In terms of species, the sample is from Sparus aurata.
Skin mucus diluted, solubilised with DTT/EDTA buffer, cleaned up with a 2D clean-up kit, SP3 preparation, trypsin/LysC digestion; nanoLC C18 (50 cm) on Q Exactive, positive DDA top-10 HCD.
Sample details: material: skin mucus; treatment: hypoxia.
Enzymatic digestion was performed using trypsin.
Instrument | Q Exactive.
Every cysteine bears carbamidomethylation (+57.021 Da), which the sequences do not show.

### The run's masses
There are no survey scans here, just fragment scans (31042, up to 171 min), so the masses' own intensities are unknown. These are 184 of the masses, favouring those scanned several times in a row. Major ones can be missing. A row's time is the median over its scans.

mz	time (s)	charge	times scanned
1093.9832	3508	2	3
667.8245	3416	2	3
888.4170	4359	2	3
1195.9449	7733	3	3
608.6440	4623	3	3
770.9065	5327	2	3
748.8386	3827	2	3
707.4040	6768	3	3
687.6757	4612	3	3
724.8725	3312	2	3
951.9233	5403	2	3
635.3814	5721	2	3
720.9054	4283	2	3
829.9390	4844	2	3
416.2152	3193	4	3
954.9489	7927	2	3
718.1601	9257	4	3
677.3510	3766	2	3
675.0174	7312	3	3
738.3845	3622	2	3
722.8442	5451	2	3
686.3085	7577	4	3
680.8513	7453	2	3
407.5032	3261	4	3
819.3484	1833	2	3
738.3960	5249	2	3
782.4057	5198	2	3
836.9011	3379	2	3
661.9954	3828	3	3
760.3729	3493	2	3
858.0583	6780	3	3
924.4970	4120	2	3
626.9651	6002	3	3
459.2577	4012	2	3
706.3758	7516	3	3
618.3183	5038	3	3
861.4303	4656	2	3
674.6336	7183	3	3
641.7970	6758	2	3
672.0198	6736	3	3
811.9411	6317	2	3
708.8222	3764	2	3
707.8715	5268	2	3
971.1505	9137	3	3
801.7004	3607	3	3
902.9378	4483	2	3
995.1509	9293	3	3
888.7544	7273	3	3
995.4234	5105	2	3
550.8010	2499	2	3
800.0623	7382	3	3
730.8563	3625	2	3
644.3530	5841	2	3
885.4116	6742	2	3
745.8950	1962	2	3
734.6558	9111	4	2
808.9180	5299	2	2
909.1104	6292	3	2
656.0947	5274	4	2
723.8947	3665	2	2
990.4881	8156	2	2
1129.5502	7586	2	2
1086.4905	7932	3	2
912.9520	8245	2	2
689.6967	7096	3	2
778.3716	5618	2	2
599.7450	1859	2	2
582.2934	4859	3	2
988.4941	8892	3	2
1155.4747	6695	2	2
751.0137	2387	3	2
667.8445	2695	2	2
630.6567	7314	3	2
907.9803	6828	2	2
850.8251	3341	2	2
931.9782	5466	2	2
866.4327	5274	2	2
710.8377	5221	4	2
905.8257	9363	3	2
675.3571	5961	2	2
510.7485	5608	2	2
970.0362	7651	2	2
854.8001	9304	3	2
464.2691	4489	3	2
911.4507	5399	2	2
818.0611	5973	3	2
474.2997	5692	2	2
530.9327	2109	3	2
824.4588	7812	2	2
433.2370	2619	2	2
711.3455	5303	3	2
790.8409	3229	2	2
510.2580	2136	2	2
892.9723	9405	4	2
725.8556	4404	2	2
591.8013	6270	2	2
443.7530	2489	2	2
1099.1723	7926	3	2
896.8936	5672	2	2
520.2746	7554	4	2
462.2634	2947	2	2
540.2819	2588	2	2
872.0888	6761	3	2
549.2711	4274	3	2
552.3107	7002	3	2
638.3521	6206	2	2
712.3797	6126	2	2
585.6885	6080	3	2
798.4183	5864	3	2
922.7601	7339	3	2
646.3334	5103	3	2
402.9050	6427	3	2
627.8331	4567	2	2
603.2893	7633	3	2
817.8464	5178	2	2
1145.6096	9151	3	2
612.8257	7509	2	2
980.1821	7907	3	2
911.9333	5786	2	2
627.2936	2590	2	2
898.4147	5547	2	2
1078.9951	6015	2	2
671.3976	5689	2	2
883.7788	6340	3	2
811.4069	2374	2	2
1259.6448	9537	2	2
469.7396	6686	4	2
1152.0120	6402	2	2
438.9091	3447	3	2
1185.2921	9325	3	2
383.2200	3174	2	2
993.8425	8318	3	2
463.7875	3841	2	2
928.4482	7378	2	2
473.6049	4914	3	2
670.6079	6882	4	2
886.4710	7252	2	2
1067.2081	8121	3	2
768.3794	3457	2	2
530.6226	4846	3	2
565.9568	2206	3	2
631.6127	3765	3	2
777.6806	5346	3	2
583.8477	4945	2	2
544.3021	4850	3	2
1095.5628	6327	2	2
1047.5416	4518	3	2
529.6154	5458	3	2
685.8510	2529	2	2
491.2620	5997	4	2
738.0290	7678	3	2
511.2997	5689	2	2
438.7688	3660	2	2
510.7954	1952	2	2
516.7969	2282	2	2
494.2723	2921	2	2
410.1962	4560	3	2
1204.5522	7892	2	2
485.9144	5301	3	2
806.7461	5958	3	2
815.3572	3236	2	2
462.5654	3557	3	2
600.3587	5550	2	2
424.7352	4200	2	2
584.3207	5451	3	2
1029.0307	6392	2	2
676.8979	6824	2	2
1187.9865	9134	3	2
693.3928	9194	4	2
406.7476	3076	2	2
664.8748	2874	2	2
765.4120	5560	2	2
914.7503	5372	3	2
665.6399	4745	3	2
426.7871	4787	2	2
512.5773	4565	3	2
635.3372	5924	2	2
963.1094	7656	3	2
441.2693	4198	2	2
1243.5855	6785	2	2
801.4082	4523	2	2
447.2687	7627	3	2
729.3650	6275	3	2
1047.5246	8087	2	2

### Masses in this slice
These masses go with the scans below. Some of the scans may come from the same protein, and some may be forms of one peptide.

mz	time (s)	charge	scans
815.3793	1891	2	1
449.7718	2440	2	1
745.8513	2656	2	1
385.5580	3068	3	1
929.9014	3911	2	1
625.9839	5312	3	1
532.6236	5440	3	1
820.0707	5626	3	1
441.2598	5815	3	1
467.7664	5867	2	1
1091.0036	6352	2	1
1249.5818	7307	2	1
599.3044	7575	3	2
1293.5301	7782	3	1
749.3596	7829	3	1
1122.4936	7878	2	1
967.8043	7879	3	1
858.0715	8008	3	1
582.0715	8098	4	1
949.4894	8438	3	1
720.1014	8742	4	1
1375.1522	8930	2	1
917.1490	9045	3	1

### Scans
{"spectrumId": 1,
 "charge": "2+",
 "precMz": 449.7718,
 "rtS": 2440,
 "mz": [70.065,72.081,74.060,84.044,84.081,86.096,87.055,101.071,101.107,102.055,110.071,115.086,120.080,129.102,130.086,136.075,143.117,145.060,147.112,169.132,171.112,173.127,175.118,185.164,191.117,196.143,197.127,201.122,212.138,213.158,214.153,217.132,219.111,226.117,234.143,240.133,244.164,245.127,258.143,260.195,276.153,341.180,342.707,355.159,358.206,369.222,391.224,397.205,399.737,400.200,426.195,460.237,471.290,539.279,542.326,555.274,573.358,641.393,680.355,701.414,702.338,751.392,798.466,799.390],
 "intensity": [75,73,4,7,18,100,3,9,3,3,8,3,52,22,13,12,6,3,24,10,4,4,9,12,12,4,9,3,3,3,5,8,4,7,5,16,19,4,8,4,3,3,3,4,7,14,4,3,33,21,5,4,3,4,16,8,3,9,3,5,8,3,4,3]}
Top candidate: GSLVAINPK
Match probability: 0.99
Assignments: y1 = 147.11, y2 = 244.16, y3 = 358.21, y4 = 471.29, y5 = 542.33, y6 = 641.39, b2 = 145.06, b3 = 258.14, y1-H2O = 129.10, y1-NH3 = 130.09, y3-NH3 = 341.18, b3-H2O = 240.13, VA-CO internal = 143.12, VA internal = 171.11, SL-CO internal = 173.13, LV-CO internal = 185.16, SL internal = 201.12, LV internal = 213.16, immonium P = 70.07, immonium V = 72.08, immonium K-NH3 = 84.08, immonium L/I = 86.10, immonium N = 87.06, immonium K = 101.11

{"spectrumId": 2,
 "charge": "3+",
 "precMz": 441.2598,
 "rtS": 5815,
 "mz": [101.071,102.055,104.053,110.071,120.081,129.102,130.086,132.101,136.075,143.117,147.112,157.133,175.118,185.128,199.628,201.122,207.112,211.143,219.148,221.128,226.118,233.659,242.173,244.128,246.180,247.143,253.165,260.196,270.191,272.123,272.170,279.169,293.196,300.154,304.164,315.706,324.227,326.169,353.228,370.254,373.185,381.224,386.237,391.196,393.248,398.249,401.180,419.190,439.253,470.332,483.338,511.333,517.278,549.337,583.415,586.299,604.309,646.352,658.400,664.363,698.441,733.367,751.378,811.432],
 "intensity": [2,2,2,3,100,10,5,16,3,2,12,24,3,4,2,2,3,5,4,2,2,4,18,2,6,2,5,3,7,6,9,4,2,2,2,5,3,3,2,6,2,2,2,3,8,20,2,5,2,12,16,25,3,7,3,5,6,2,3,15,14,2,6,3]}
Top candidate: LRQIFN(deam)GVFVK
Match probability: 0.99
Assignments: y1 = 147.11, y2 = 246.18, y3 = 393.25, y5 = 549.34, y6 = 664.36, y7 = 811.43, b2 = 270.19, b3 = 398.25, b3^2+ = 199.63, b4 = 511.33, b5 = 658.40, y1-H2O = 129.10, y1-NH3 = 130.09, b2-NH3 = 253.17, b3-NH3 = 381.22, a3 = 370.25, a4 = 483.34, VF-CO internal = 219.15, VF internal = 247.14, N(deam)GV internal = 272.12, GVF internal = 304.16, FN(deam)GV internal = 419.19, immonium Q = 101.07, immonium F = 120.08

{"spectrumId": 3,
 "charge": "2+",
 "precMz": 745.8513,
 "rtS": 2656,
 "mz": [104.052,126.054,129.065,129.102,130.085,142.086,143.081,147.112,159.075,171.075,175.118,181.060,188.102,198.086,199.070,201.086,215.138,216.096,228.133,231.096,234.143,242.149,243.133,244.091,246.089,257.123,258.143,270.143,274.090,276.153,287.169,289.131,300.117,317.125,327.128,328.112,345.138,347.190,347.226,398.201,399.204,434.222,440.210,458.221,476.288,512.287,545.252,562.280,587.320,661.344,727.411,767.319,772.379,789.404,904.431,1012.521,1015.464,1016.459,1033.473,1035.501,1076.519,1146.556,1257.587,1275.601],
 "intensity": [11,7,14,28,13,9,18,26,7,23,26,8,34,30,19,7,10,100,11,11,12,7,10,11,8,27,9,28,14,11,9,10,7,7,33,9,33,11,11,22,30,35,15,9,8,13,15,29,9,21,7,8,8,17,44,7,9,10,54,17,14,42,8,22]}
Top candidate: NTELEDQVQSAEK
Match probability: 0.99
Assignments: y1 = 147.11, y2 = 276.15, y3 = 347.19, y4 = 434.22, y5 = 562.28, y6 = 661.34, y7 = 789.40, y8 = 904.43, y9 = 1033.47, y10 = 1146.56, y11 = 1275.60, b2 = 216.10, b3 = 345.14, b4 = 458.22, y1-H2O = 129.10, y1-NH3 = 130.09, y2-H2O = 258.14, y5-NH3 = 545.25, y7-NH3 = 772.38, y9-H2O = 1015.46, y11-H2O = 1257.59, b2-H2O = 198.09, b2-NH3 = 199.07, b3-H2O = 327.13, b3-NH3 = 328.11, b4-H2O = 440.21, a2 = 188.10, SA internal = 159.08, AE internal = 201.09, EL-CO internal = 215.14, QV internal = 228.13, TE internal = 231.10, EL internal = 243.13, DQ internal = 244.09, y9-H2O 13C = 1016.46

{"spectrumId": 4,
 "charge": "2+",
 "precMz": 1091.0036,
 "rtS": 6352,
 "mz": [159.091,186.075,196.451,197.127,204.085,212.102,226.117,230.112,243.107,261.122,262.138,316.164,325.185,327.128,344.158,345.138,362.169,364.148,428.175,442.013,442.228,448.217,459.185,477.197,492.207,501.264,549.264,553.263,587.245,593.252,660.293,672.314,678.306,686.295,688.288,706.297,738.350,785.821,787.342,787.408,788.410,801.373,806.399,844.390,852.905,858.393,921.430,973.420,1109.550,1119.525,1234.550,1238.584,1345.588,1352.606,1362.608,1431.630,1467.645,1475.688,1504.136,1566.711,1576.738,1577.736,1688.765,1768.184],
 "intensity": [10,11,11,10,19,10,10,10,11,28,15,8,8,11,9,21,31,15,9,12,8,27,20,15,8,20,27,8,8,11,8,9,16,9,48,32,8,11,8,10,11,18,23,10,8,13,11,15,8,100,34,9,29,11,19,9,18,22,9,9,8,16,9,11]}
Top candidate: (ac)-AFTDQTLQDPTDKETWDK
Match probability: 0.99
Assignments: y2 = 262.14, y3 = 448.22, y4 = 549.26, y5 = 678.31, y6 = 806.40, y7 = 921.43, y9 = 1119.53, y10 = 1234.55, y11 = 1362.61, y12 = 1475.69, y12^2+ = 738.35, y13 = 1576.74, y14^2+ = 852.91, b2 = 261.12, b3 = 362.17, b4 = 477.20, b6 = 706.30, y5-H2O = 660.29, y11-NH3 = 1345.59, y14-NH3^2+ = 844.39, b3-H2O = 344.16, b4-H2O = 459.19, b5-H2O = 587.25, b6-H2O = 688.29, b7-H2O = 801.37, b15-H2O^2+ = 858.39, QT-H2O internal = 212.10, QT internal = 230.11, TDQ-H2O internal = 327.13, TDQ internal = 345.14, FTD internal = 364.15, PTDK internal = 442.23, FTDQ internal = 492.21, PTDKET internal = 672.31, immonium W = 159.09

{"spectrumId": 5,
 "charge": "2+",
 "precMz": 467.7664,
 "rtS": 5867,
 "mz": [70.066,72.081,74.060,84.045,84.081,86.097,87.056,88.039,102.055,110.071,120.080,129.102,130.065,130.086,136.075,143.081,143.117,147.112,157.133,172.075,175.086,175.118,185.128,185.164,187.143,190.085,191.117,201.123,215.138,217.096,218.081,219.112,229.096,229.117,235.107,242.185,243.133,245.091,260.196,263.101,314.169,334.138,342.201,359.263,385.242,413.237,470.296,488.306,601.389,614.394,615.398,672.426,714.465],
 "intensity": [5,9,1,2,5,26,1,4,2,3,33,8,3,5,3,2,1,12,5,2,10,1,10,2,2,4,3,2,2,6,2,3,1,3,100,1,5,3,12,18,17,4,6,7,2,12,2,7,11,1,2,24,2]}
Top candidate: DFAIEVIK
Match probability: 0.99
Assignments: y1 = 147.11, y2 = 260.20, y3 = 359.26, y4 = 488.31, y5 = 601.39, y6 = 672.43, b2 = 263.10, b3 = 334.14, y1-H2O = 129.10, y1-NH3 = 130.09, y2-H2O = 242.19, y4-H2O = 470.30, b2-H2O = 245.09, a1 = 88.04, a2 = 235.11, AI-CO internal = 157.13, AI internal = 185.13, FA-CO internal = 191.12, EV-CO internal = 201.12, IE-CO internal = 215.14, FA internal = 219.11, EV internal = 229.12, IE internal = 243.13, AIE internal = 314.17, IEV internal = 342.20, AIEV internal = 413.24, immonium V = 72.08, immonium E-H2O = 84.05, immonium K-NH3 = 84.08, immonium L/I = 86.10, immonium E = 102.06, immonium F = 120.08

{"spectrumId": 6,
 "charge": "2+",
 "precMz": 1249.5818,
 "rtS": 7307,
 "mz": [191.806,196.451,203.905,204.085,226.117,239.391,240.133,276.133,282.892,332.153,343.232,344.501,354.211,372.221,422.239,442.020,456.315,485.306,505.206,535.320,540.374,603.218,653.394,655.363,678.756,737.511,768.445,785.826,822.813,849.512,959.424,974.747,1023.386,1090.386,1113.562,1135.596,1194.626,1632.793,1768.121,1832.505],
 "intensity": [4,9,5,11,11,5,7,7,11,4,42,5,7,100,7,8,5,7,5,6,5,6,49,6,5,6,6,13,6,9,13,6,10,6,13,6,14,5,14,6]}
Top candidate: QFFEENNMTYSEEPVPAIPGAK
Match probability: 0.90
Assignments: y4 = 372.22, y5 = 485.31, y7 = 653.39, y9 = 849.51, y12 = 1194.63, b2 = 276.13, y4-H2O = 354.21, b8-NH3 = 1023.39, PGA internal = 226.12

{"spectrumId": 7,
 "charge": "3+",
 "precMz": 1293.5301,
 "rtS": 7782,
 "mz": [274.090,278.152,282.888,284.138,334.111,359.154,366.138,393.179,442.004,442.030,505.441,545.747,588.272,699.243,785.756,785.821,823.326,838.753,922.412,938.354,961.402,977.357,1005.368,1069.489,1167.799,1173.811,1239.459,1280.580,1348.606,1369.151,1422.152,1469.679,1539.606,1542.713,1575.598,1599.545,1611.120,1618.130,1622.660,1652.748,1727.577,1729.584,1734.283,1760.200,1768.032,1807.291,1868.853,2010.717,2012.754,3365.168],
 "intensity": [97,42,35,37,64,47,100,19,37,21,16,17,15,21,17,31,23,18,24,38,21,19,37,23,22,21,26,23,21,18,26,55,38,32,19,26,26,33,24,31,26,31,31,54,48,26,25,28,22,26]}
Top candidate: TAADPWSAASQGHPQAYQGPGAEDDEWDDEWDDMK at M+2
Match probability: 0.60
Runners-up: TAADPWSAASQGHPQAYQ(deam)GPGAEDDEWDDEWDDMK at M+1, probability 0.15; TAADPWSAASQGHPQ(deam)AYQGPGAEDDEWDDEWDDMK at M+1, probability 0.15
Assignments, assuming the first: y2 = 278.15, y3 = 393.18, y6 = 823.33, y7 = 938.35, y9 = 1239.46, y17^2+ = 1005.37, y29^2+ = 1618.13, b4 = 359.15

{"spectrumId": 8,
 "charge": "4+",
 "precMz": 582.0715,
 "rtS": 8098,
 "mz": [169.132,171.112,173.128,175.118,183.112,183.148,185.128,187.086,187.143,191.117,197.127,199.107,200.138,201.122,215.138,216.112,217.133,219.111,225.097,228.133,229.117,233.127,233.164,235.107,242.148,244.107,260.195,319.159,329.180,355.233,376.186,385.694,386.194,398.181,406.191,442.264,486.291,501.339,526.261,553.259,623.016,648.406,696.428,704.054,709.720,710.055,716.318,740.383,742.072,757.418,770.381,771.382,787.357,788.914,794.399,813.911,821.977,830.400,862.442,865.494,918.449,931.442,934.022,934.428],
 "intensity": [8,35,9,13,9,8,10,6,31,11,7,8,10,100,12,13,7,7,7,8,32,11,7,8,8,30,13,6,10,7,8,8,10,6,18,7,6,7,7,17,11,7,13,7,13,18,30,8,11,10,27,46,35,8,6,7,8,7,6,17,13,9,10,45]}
Top candidate: TPPYHSAEIERPVTVFLQLK
Match probability: 0.90
Assignments: y2 = 260.20, y4 = 501.34, y5 = 648.41, y14^2+ = 821.98, y15^2+ = 865.49, y16^2+ = 934.02, y16^3+ = 623.02, y18^3+ = 709.72, y19^3+ = 742.07, b2 = 199.11, a2 = 171.11, y18^3+ 13C = 710.06
Looks chimeric with: DIFAYFSGDK, 2+, precursor 581.77. Ions: b2 = 229.12, y3 = 319.16, b3 = 376.19, y4 = 406.19, y5 = 553.26, y6 = 716.32, y7 = 787.36, y8 = 934.43

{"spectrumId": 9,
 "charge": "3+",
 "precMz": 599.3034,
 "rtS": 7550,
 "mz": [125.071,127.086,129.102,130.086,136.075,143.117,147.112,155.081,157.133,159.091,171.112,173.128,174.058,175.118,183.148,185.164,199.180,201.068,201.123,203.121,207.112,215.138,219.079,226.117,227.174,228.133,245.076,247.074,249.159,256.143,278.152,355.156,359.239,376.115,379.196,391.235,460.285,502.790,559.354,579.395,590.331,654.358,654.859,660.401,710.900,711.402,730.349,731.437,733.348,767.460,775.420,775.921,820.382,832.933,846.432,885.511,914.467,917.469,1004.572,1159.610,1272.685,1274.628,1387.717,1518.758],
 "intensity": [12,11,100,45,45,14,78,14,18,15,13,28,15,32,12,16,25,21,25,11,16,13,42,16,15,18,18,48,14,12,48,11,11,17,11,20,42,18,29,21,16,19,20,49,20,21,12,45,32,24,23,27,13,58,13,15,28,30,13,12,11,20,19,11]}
Top candidate: MDELQLFRGDTVLMK
Match probability: 0.90
Assignments: y1 = 147.11, y2 = 278.15, y3 = 391.24, y10^2+ = 590.33, y11^2+ = 654.36, y12^2+ = 710.90, y13^2+ = 775.42, y14^2+ = 832.93, b2 = 247.07, b3 = 376.12, b13 = 1518.76, y1-H2O = 129.10, y1-NH3 = 130.09, a2 = 219.08, y11^2+ 13C = 654.86, y12^2+ 13C = 711.40, y13^2+ 13C = 775.92

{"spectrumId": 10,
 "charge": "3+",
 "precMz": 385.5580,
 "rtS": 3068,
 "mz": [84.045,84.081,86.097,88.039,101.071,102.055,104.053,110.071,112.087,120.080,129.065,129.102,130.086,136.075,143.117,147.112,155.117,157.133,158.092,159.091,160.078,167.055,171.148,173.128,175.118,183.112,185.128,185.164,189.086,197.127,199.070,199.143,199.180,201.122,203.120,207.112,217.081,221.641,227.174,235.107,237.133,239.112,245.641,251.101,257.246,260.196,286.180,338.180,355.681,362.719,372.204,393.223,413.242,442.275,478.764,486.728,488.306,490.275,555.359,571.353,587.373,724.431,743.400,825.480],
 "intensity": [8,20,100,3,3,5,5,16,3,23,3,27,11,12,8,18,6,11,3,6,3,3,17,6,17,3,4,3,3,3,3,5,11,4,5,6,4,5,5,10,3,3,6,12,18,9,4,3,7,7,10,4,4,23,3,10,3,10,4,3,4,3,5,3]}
Top candidate: VVMTHVVELK
Match probability: 0.99
Assignments: y1 = 147.11, y2 = 260.20, y4 = 488.31, y5 = 587.37, y6 = 724.43, y6^2+ = 362.72, y7 = 825.48, y7^2+ = 413.24, y8^2+ = 478.76, b2 = 199.14, y1-H2O = 129.10, y1-NH3 = 130.09, a2 = 171.15, THV internal = 338.18, immonium E-H2O = 84.05, immonium K-NH3 = 84.08, immonium L/I = 86.10, immonium E = 102.06, immonium M = 104.05, immonium H = 110.07

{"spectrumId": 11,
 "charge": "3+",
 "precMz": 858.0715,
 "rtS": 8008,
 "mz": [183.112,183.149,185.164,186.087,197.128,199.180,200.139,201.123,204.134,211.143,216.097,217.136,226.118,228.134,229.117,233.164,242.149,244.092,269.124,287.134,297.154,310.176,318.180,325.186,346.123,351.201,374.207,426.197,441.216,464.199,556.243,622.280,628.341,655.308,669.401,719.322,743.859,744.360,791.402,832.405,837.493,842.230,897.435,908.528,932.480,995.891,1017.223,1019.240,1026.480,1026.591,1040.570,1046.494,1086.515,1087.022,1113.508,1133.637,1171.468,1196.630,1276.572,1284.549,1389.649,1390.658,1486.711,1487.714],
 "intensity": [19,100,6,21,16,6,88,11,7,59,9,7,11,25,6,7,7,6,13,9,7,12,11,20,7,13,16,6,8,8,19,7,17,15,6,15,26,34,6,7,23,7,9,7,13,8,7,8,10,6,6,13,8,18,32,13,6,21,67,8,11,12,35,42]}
Top candidate: NATNPTAEYHNYPSINFSSLFGK
Match probability: 0.90
Assignments: y2 = 204.13, y3 = 351.20, y11 = 1196.63, y19^2+ = 1086.52, b2 = 186.09, b3 = 287.13, b3-H2O = 269.12, y19^2+ 13C = 1087.02
Looks chimeric with: NLPIYSEEIVDMYK, 2+, precursor 857.42. Ions: b2 = 228.13, y2 = 310.18, b3 = 325.19, y3 = 441.22, y4 = 556.24, y5 = 655.31, y7 = 897.44, y8 = 1026.48, y9 = 1113.51, y10 = 1276.57, y11 = 1389.65, y12 = 1486.71

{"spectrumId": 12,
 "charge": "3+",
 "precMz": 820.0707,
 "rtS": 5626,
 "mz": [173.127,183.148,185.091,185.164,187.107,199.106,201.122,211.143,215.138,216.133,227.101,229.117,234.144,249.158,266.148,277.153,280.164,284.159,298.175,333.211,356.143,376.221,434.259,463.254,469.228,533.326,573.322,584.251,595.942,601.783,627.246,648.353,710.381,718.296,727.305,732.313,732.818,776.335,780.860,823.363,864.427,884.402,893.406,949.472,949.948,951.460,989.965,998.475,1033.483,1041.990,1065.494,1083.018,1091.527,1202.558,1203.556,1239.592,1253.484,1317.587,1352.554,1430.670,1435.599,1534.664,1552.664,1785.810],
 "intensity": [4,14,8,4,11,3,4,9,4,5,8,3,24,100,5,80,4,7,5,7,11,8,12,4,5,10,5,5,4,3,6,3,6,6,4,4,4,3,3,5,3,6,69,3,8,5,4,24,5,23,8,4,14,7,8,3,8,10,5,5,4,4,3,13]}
Top candidate: YLVSPLPEEIDHNSSEDVTVSK
Match probability: 0.99
Assignments: y2 = 234.14, y3 = 333.21, y4 = 434.26, y5 = 533.33, y6 = 648.35, y8 = 864.43, y9 = 951.46, y10 = 1065.49, y11 = 1202.56, y11^2+ = 601.78, y12 = 1317.59, y13 = 1430.67, y16 = 1785.81, y16^2+ = 893.41, y17^2+ = 949.95, y18^2+ = 998.48, y19^2+ = 1041.99, y20^2+ = 1091.53, b2 = 277.15, b3 = 376.22, b4 = 463.25, y2-H2O = 216.13, y16-H2O^2+ = 884.40, y18-NH3^2+ = 989.97, y19-NH3^2+ = 1033.48, y20-NH3^2+ = 1083.02, a2 = 249.16, VT-CO internal = 173.13, PL-CO internal = 183.15, SP internal = 185.09, VS internal = 187.11, PE-CO internal = 199.11, VT internal = 201.12, PL internal = 211.14, PE internal = 227.10, ID internal = 229.12, VSP-H2O internal = 266.15, SPL-H2O internal = 280.16, VSP internal = 284.16, SPL internal = 298.18, PEE internal = 356.14, LPEE internal = 469.23, PEEID internal = 584.25, y11 13C = 1203.56

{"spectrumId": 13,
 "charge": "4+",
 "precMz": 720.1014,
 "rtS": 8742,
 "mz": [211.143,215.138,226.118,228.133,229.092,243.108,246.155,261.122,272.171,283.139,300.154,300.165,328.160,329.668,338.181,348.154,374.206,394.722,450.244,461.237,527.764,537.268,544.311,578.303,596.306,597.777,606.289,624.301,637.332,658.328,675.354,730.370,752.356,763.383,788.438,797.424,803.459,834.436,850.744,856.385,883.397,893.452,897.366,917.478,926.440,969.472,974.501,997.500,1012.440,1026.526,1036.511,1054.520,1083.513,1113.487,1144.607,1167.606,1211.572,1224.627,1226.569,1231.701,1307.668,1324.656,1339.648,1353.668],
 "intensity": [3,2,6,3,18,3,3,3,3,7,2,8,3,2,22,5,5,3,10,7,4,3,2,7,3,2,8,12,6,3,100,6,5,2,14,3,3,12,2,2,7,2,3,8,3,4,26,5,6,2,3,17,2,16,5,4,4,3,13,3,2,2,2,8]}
Top candidate: GGNVGDGGGAADRVINQILTEMDGMSSKK
Match probability: 0.90
Assignments: y6 = 637.33, y7 = 752.36, y8 = 883.40, y9 = 1012.44, y10 = 1113.49, y11 = 1226.57, y12 = 1339.65, y25^3+ = 850.74, b3 = 229.09, b4 = 328.16, a4 = 300.17, GGGA internal = 243.11

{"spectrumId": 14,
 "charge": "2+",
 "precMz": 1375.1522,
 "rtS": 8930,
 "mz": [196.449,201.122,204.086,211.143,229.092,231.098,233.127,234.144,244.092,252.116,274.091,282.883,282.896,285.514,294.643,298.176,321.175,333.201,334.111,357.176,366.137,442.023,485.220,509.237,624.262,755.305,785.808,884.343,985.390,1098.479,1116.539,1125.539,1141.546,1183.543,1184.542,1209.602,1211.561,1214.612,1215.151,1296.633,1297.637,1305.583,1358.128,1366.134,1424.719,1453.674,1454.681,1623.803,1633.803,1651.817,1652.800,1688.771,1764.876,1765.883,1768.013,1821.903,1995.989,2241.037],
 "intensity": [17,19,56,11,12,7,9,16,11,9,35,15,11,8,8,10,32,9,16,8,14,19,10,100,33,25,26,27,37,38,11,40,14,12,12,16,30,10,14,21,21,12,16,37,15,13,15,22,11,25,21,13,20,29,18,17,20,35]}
Against scan 13, the neutral mass is about 128.09 Da lighter. Recurring here: scan 13's b3. Shifted by that mass: scan 13's y6 to 509.24 (y5 here), y7 to 624.26 (y6 here), y8 to 755.31 (y7 here), y9 to 884.34 (y8 here), y10 to 985.39 (y9 here).
Top candidate: GGNVGDGGGAADRVINQILTEMDGMSSK
Match probability: 0.99
Assignments: y2 = 234.14, y3 = 321.18, y5 = 509.24, y6 = 624.26, y7 = 755.31, y8 = 884.34, y9 = 985.39, y10 = 1098.48, y11 = 1211.56, y13 = 1453.67, y16 = 1821.90, y22^2+ = 1125.54, b3 = 229.09, b14 = 1183.54, b15 = 1296.63, b18 = 1651.82, b19 = 1764.88, b23 = 2241.04, y22-H2O^2+ = 1116.54, b18-H2O = 1633.80, a18 = 1623.80, p-H2O^2+ = 1366.13, TE internal = 231.10, b14 13C = 1184.54, b15 13C = 1297.64, y13 13C = 1454.68, b19 13C = 1765.88

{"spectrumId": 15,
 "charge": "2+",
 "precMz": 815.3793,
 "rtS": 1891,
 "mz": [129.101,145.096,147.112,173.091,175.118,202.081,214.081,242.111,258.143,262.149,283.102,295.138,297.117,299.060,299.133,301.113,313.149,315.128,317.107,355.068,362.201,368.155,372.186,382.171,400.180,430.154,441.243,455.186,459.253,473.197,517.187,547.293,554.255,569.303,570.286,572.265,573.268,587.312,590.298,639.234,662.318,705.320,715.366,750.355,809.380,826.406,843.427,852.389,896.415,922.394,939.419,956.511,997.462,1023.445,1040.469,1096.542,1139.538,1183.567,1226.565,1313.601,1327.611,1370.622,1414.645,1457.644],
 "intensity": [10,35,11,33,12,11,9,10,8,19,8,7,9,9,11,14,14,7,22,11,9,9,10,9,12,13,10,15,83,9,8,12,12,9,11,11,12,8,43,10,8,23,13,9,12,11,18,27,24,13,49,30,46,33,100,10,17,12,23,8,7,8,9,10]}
Top candidate: TASGSSVTSFDGNR(cit)SR
Match probability: 0.90
Assignments: y1 = 175.12, y2 = 262.15, y5 = 590.30, y6 = 705.32, y7 = 852.39, y8 = 939.42, y9 = 1040.47, y10 = 1139.54, y11 = 1226.57, y12 = 1313.60, y13 = 1370.62, y14 = 1457.64, b2 = 173.09, y5-NH3 = 573.27, y8-NH3 = 922.39, y9-NH3 = 1023.45, b3-H2O = 242.11, b4-H2O = 299.13, b6-H2O = 473.20, b7-H2O = 572.27, a2 = 145.10

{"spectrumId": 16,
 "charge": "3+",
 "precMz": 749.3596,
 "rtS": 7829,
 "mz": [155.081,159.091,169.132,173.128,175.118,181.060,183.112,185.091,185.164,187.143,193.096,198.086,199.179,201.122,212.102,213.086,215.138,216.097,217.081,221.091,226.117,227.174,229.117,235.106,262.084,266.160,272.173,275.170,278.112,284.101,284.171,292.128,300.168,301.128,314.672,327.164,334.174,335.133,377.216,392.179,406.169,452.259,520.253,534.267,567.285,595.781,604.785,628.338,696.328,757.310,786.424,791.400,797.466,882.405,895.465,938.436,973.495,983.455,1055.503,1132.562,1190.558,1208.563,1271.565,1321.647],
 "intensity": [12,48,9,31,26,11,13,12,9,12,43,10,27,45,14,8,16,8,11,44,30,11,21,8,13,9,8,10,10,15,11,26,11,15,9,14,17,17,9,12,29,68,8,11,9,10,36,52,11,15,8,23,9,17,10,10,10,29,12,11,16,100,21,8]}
Top candidate: GYIWNYGAIPQTWEDPAHK
Match probability: 0.99
Assignments: y2 = 284.17, y4 = 452.26, y5 = 567.29, y6 = 696.33, y7 = 882.41, y8 = 983.46, y10 = 1208.56, y10^2+ = 604.79, y11 = 1321.65, b2 = 221.09, b3 = 334.17, b4 = 520.25, y2-H2O = 266.16, y10-H2O = 1190.56, y10-H2O^2+ = 595.78, a2 = 193.10, YGA internal = 292.13, PQT internal = 327.16, NYG internal = 335.13, NYGA internal = 406.17, PQTWED internal = 757.31, immonium W = 159.09

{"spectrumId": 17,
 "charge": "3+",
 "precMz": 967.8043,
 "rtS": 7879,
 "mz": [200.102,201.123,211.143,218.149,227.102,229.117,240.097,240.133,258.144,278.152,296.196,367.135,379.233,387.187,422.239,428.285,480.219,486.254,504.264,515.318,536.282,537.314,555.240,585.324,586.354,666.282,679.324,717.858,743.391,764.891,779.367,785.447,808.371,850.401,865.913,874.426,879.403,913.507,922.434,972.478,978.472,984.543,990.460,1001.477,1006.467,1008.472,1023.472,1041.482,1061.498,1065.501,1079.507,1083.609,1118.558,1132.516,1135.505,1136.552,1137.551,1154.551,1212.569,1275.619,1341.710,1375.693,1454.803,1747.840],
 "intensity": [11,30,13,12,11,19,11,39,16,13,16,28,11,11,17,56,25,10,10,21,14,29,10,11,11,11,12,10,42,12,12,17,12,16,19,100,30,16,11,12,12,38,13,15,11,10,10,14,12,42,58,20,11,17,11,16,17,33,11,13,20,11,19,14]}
Top candidate: EKPDLNDQTLPPLNNFSVAECQLMK
Match probability: 0.90
Assignments: y2 = 278.15, y5 = 679.32, y6 = 808.37, y7 = 879.40, y8 = 978.47, y9 = 1065.50, y10 = 1212.57, y15 = 1747.84, y15^2+ = 874.43, b2 = 258.14, b9 = 1041.48, y15-NH3^2+ = 865.91, y17-H2O^2+ = 972.48, b2-H2O = 240.13, b4-NH3^2+ = 227.10, b9-H2O = 1023.47, b10-H2O = 1136.55, SVAE internal = 387.19, PPLN internal = 422.24, PPLNN internal = 536.28, PDLND internal = 555.24, b10-H2O 13C = 1137.55

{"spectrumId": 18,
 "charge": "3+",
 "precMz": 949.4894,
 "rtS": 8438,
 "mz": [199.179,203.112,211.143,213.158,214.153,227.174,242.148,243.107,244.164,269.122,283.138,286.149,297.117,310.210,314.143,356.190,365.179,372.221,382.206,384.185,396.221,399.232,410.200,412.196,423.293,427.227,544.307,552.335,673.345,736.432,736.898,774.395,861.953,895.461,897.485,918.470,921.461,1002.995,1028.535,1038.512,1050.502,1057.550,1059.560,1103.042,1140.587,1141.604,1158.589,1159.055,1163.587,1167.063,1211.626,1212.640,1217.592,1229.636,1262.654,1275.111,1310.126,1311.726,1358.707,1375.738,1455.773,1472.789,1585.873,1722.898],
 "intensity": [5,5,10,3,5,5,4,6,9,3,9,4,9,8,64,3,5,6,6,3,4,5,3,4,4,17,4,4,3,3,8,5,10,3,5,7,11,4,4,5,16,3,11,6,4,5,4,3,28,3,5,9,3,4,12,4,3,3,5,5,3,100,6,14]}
Top candidate: IVGGDEASPGQIPWQVALMSHSVALQR
Match probability: 0.90
Assignments: y8 = 897.49, y9 = 1028.54, y10 = 1141.60, y11 = 1212.64, y12 = 1311.73, y15 = 1722.90, y15^2+ = 861.95, y19^2+ = 1059.56, b2 = 213.16, y2-NH3 = 286.15, y3-NH3 = 399.23

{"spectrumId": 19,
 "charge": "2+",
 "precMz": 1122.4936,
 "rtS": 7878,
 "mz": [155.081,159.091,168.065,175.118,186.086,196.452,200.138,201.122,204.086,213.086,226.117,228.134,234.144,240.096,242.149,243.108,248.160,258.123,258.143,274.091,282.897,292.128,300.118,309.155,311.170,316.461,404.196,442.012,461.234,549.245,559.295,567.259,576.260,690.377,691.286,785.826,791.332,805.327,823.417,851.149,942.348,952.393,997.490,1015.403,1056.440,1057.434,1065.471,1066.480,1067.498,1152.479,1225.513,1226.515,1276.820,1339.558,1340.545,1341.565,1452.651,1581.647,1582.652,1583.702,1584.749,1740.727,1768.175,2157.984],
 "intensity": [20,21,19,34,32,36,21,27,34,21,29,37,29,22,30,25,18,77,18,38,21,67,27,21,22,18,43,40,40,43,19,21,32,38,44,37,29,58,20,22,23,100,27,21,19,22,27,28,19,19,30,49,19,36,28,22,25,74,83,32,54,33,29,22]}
Top candidate: unidentified

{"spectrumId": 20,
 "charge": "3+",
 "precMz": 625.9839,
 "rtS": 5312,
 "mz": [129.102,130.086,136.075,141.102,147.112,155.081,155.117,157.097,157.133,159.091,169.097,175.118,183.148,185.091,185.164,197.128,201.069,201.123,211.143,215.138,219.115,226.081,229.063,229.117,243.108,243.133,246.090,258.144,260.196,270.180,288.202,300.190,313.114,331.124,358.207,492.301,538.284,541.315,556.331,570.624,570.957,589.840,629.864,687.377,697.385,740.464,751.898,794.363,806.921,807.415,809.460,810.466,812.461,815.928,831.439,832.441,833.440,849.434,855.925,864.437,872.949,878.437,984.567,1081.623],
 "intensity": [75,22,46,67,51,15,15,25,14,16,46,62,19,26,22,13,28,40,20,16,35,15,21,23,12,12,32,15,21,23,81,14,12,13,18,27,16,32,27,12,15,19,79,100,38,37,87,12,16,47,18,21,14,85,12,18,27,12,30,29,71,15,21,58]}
Top candidate: MNQEDFQSRPILELR
Match probability: 0.99
Assignments: y1 = 175.12, y2 = 288.20, y6 = 740.46, y8^2+ = 492.30, y9^2+ = 556.33, y10^2+ = 629.86, y11^2+ = 687.38, y12^2+ = 751.90, y13^2+ = 815.93, y14^2+ = 872.95, b2 = 246.09, y13-H2O^2+ = 806.92, y13-NH3^2+ = 807.42, y14-NH3^2+ = 864.44, b2-NH3 = 229.06, PI-CO internal = 183.15, PI internal = 211.14, LE-CO internal = 215.14, NQ internal = 243.11, LE internal = 243.13

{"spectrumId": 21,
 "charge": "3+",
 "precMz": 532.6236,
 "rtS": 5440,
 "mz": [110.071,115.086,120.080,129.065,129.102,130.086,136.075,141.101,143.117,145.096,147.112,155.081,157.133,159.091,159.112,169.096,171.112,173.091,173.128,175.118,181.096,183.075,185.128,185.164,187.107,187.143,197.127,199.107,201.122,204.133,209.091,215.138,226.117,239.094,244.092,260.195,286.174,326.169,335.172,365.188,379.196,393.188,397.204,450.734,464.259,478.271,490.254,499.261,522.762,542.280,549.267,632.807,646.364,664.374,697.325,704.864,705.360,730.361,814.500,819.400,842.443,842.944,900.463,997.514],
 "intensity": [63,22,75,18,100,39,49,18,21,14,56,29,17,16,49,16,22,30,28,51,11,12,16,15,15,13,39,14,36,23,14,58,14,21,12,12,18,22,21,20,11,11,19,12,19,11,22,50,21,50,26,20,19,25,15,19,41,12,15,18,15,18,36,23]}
Top candidate: VGHAVLSINGVDVMGK
Match probability: 0.99
Assignments: y1 = 147.11, y2 = 204.13, y3 = 335.17, y5 = 549.27, y7 = 705.36, y8 = 819.40, b4 = 365.19, b5 = 464.26, b7 = 664.37, y1-NH3 = 130.09, y2-NH3 = 187.11, b7-H2O = 646.36, a2 = 129.10, immonium H = 110.07

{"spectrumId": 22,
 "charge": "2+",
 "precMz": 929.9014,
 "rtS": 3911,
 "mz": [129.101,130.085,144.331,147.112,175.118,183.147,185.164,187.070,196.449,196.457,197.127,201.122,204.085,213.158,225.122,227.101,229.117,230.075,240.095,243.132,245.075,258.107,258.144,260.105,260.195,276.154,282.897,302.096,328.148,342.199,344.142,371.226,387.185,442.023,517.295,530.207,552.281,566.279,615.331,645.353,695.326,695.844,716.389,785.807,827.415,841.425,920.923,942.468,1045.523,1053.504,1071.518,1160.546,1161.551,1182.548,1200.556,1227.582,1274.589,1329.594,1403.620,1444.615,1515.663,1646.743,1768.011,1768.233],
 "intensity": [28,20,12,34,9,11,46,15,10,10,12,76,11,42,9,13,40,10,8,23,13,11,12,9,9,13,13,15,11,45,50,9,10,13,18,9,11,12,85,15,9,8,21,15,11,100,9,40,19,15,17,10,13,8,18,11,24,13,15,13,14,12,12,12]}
Top candidate: DIDADEEETPEPIEEK
Match probability: 0.90
Assignments: y1 = 147.11, y2 = 276.15, y5 = 615.33, y7 = 841.43, y8 = 942.47, y9 = 1071.52, y10 = 1200.56, y11 = 1329.59, y12 = 1444.62, y13 = 1515.66, b2 = 229.12, b3 = 344.14, b5 = 530.21, y1-H2O = 129.10, y1-NH3 = 130.09, y2-H2O = 258.14, y3-H2O = 387.19, y9-H2O = 1053.50, y10-H2O = 1182.55, a2 = 201.12, DA internal = 187.07, IE-H2O internal = 225.12, PE internal = 227.10, IE internal = 243.13, DE internal = 245.08, DAD internal = 302.10, ETP internal = 328.15, PEPIE internal = 566.28

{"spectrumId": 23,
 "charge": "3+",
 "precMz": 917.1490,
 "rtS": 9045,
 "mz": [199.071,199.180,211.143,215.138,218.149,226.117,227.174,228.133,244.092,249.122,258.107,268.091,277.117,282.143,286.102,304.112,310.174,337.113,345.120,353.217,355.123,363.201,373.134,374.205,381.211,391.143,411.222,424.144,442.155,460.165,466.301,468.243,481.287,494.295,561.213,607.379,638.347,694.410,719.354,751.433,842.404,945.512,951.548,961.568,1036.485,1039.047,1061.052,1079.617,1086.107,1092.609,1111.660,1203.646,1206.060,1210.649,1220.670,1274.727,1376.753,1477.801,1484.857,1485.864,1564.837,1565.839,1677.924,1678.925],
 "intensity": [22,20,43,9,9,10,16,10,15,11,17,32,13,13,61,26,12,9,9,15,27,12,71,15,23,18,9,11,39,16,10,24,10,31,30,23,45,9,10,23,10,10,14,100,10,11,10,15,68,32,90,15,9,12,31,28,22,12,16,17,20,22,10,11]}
Top candidate: (ac)-SSSSSTPPSVLLSTGVQMPLLGLGTYK
Match probability: 0.99
Assignments: y2 = 310.17, y3 = 411.22, y4 = 468.24, y6 = 638.35, y7 = 751.43, y9 = 961.57, y9^2+ = 481.29, y10 = 1092.61, y11 = 1220.67, y13 = 1376.75, y14 = 1477.80, y15 = 1564.84, y16 = 1677.92, y21^2+ = 1086.11, b3 = 304.11, b4 = 391.14, y11-NH3 = 1203.65, b2-H2O = 199.07, b3-H2O = 286.10, b4-H2O = 373.13, b5-H2O = 460.17, b6-H2O = 561.21, LL-CO internal = 199.18, PL internal = 211.14, LL internal = 227.17, VQ internal = 228.13, PPS internal = 282.14, PPSV internal = 381.21, PPSVL internal = 494.30, PPSVLL internal = 607.38, y15 13C = 1565.84, y16 13C = 1678.93

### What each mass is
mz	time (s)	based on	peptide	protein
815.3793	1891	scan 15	TASGSSVTSFDGNR(cit)SR	NDRG1
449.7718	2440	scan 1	GSLVAINPK	thiopurine S-methyltransferase (A0A671VXK9)
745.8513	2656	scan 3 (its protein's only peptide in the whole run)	NTELEDQVQSAEK	HOMER3 (rests on one peptide)
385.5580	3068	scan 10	VVMTHVVELK	serping1
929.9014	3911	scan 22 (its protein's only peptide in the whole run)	DIDADEEETPEPIEEK	Sterile alpha motif domain containing 9 like (A0A671X4C0) (rests on one peptide)
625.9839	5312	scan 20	MNQEDFQSRPILELR	ELMO1
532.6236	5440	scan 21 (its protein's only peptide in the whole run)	VGHAVLSINGVDVMGK	TRAPPC4 (rests on one peptide)
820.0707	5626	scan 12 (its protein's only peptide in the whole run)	YLVSPLPEEIDHNSSEDVTVSK	clic2 (rests on one peptide)
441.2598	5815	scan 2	LRQIFN(deam)GVFVK	RPL7
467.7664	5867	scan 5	DFAIEVIK	PPA1
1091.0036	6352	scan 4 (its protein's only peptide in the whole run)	(ac)-AFTDQTLQDPTDKETWDK	COG3 (rests on one peptide)
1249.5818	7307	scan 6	QFFEENNMTYSEEPVPAIPGAK	thiopurine S-methyltransferase (A0A671VXK9)
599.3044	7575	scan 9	MDELQLFRGDTVLMK	VCP
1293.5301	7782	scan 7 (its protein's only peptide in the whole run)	TAADPWSAASQGHPQAYQGPGAEDDEWDDEWDDMK at M+2 (uncertain)	SNX9 (rests on one peptide)
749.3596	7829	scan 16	GYIWNYGAIPQTWEDPAHK	PPA1
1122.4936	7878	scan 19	not assigned	-
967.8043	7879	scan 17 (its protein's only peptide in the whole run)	EKPDLNDQTLPPLNNFSVAECQLMK	non-specific serine/threonine protein kinase (A0A671TRU6) (rests on one peptide)
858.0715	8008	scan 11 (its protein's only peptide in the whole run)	NATNPTAEYHNYPSINFSSLFGK	pargl (rests on one peptide)
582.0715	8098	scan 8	TPPYHSAEIERPVTVFLQLK	nfkb2
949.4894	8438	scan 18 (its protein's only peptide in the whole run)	IVGGDEASPGQIPWQVALMSHSVALQR	f9b (rests on one peptide)
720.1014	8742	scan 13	GGNVGDGGGAADRVINQILTEMDGMSSKK	VCP
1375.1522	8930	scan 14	GGNVGDGGGAADRVINQILTEMDGMSSK	VCP
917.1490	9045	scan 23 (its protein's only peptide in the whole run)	(ac)-SSSSSTPPSVLLSTGVQMPLLGLGTYK	Zgc:101765 (A0A671TMT1) (rests on one peptide)

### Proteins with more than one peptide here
- Scans 1 and 6: 2 peptides of thiopurine S-methyltransferase (LOC115578729, A0A671VXK9). These scans cover residues 113-134 and 168-176 of its 262 residues.
- Scans 5 and 16: 2 peptides of inorganic diphosphatase (PPA1, A0A671XX14). These scans cover residues 90-108 and 215-222 of its 291 residues.
- Scans 9, 13 and 14: 3 peptides of Transitional endoplasmic reticulum ATPase (VCP, A0A671VWG5). These scans cover residues 46-60 and 587-615 of its 806 residues.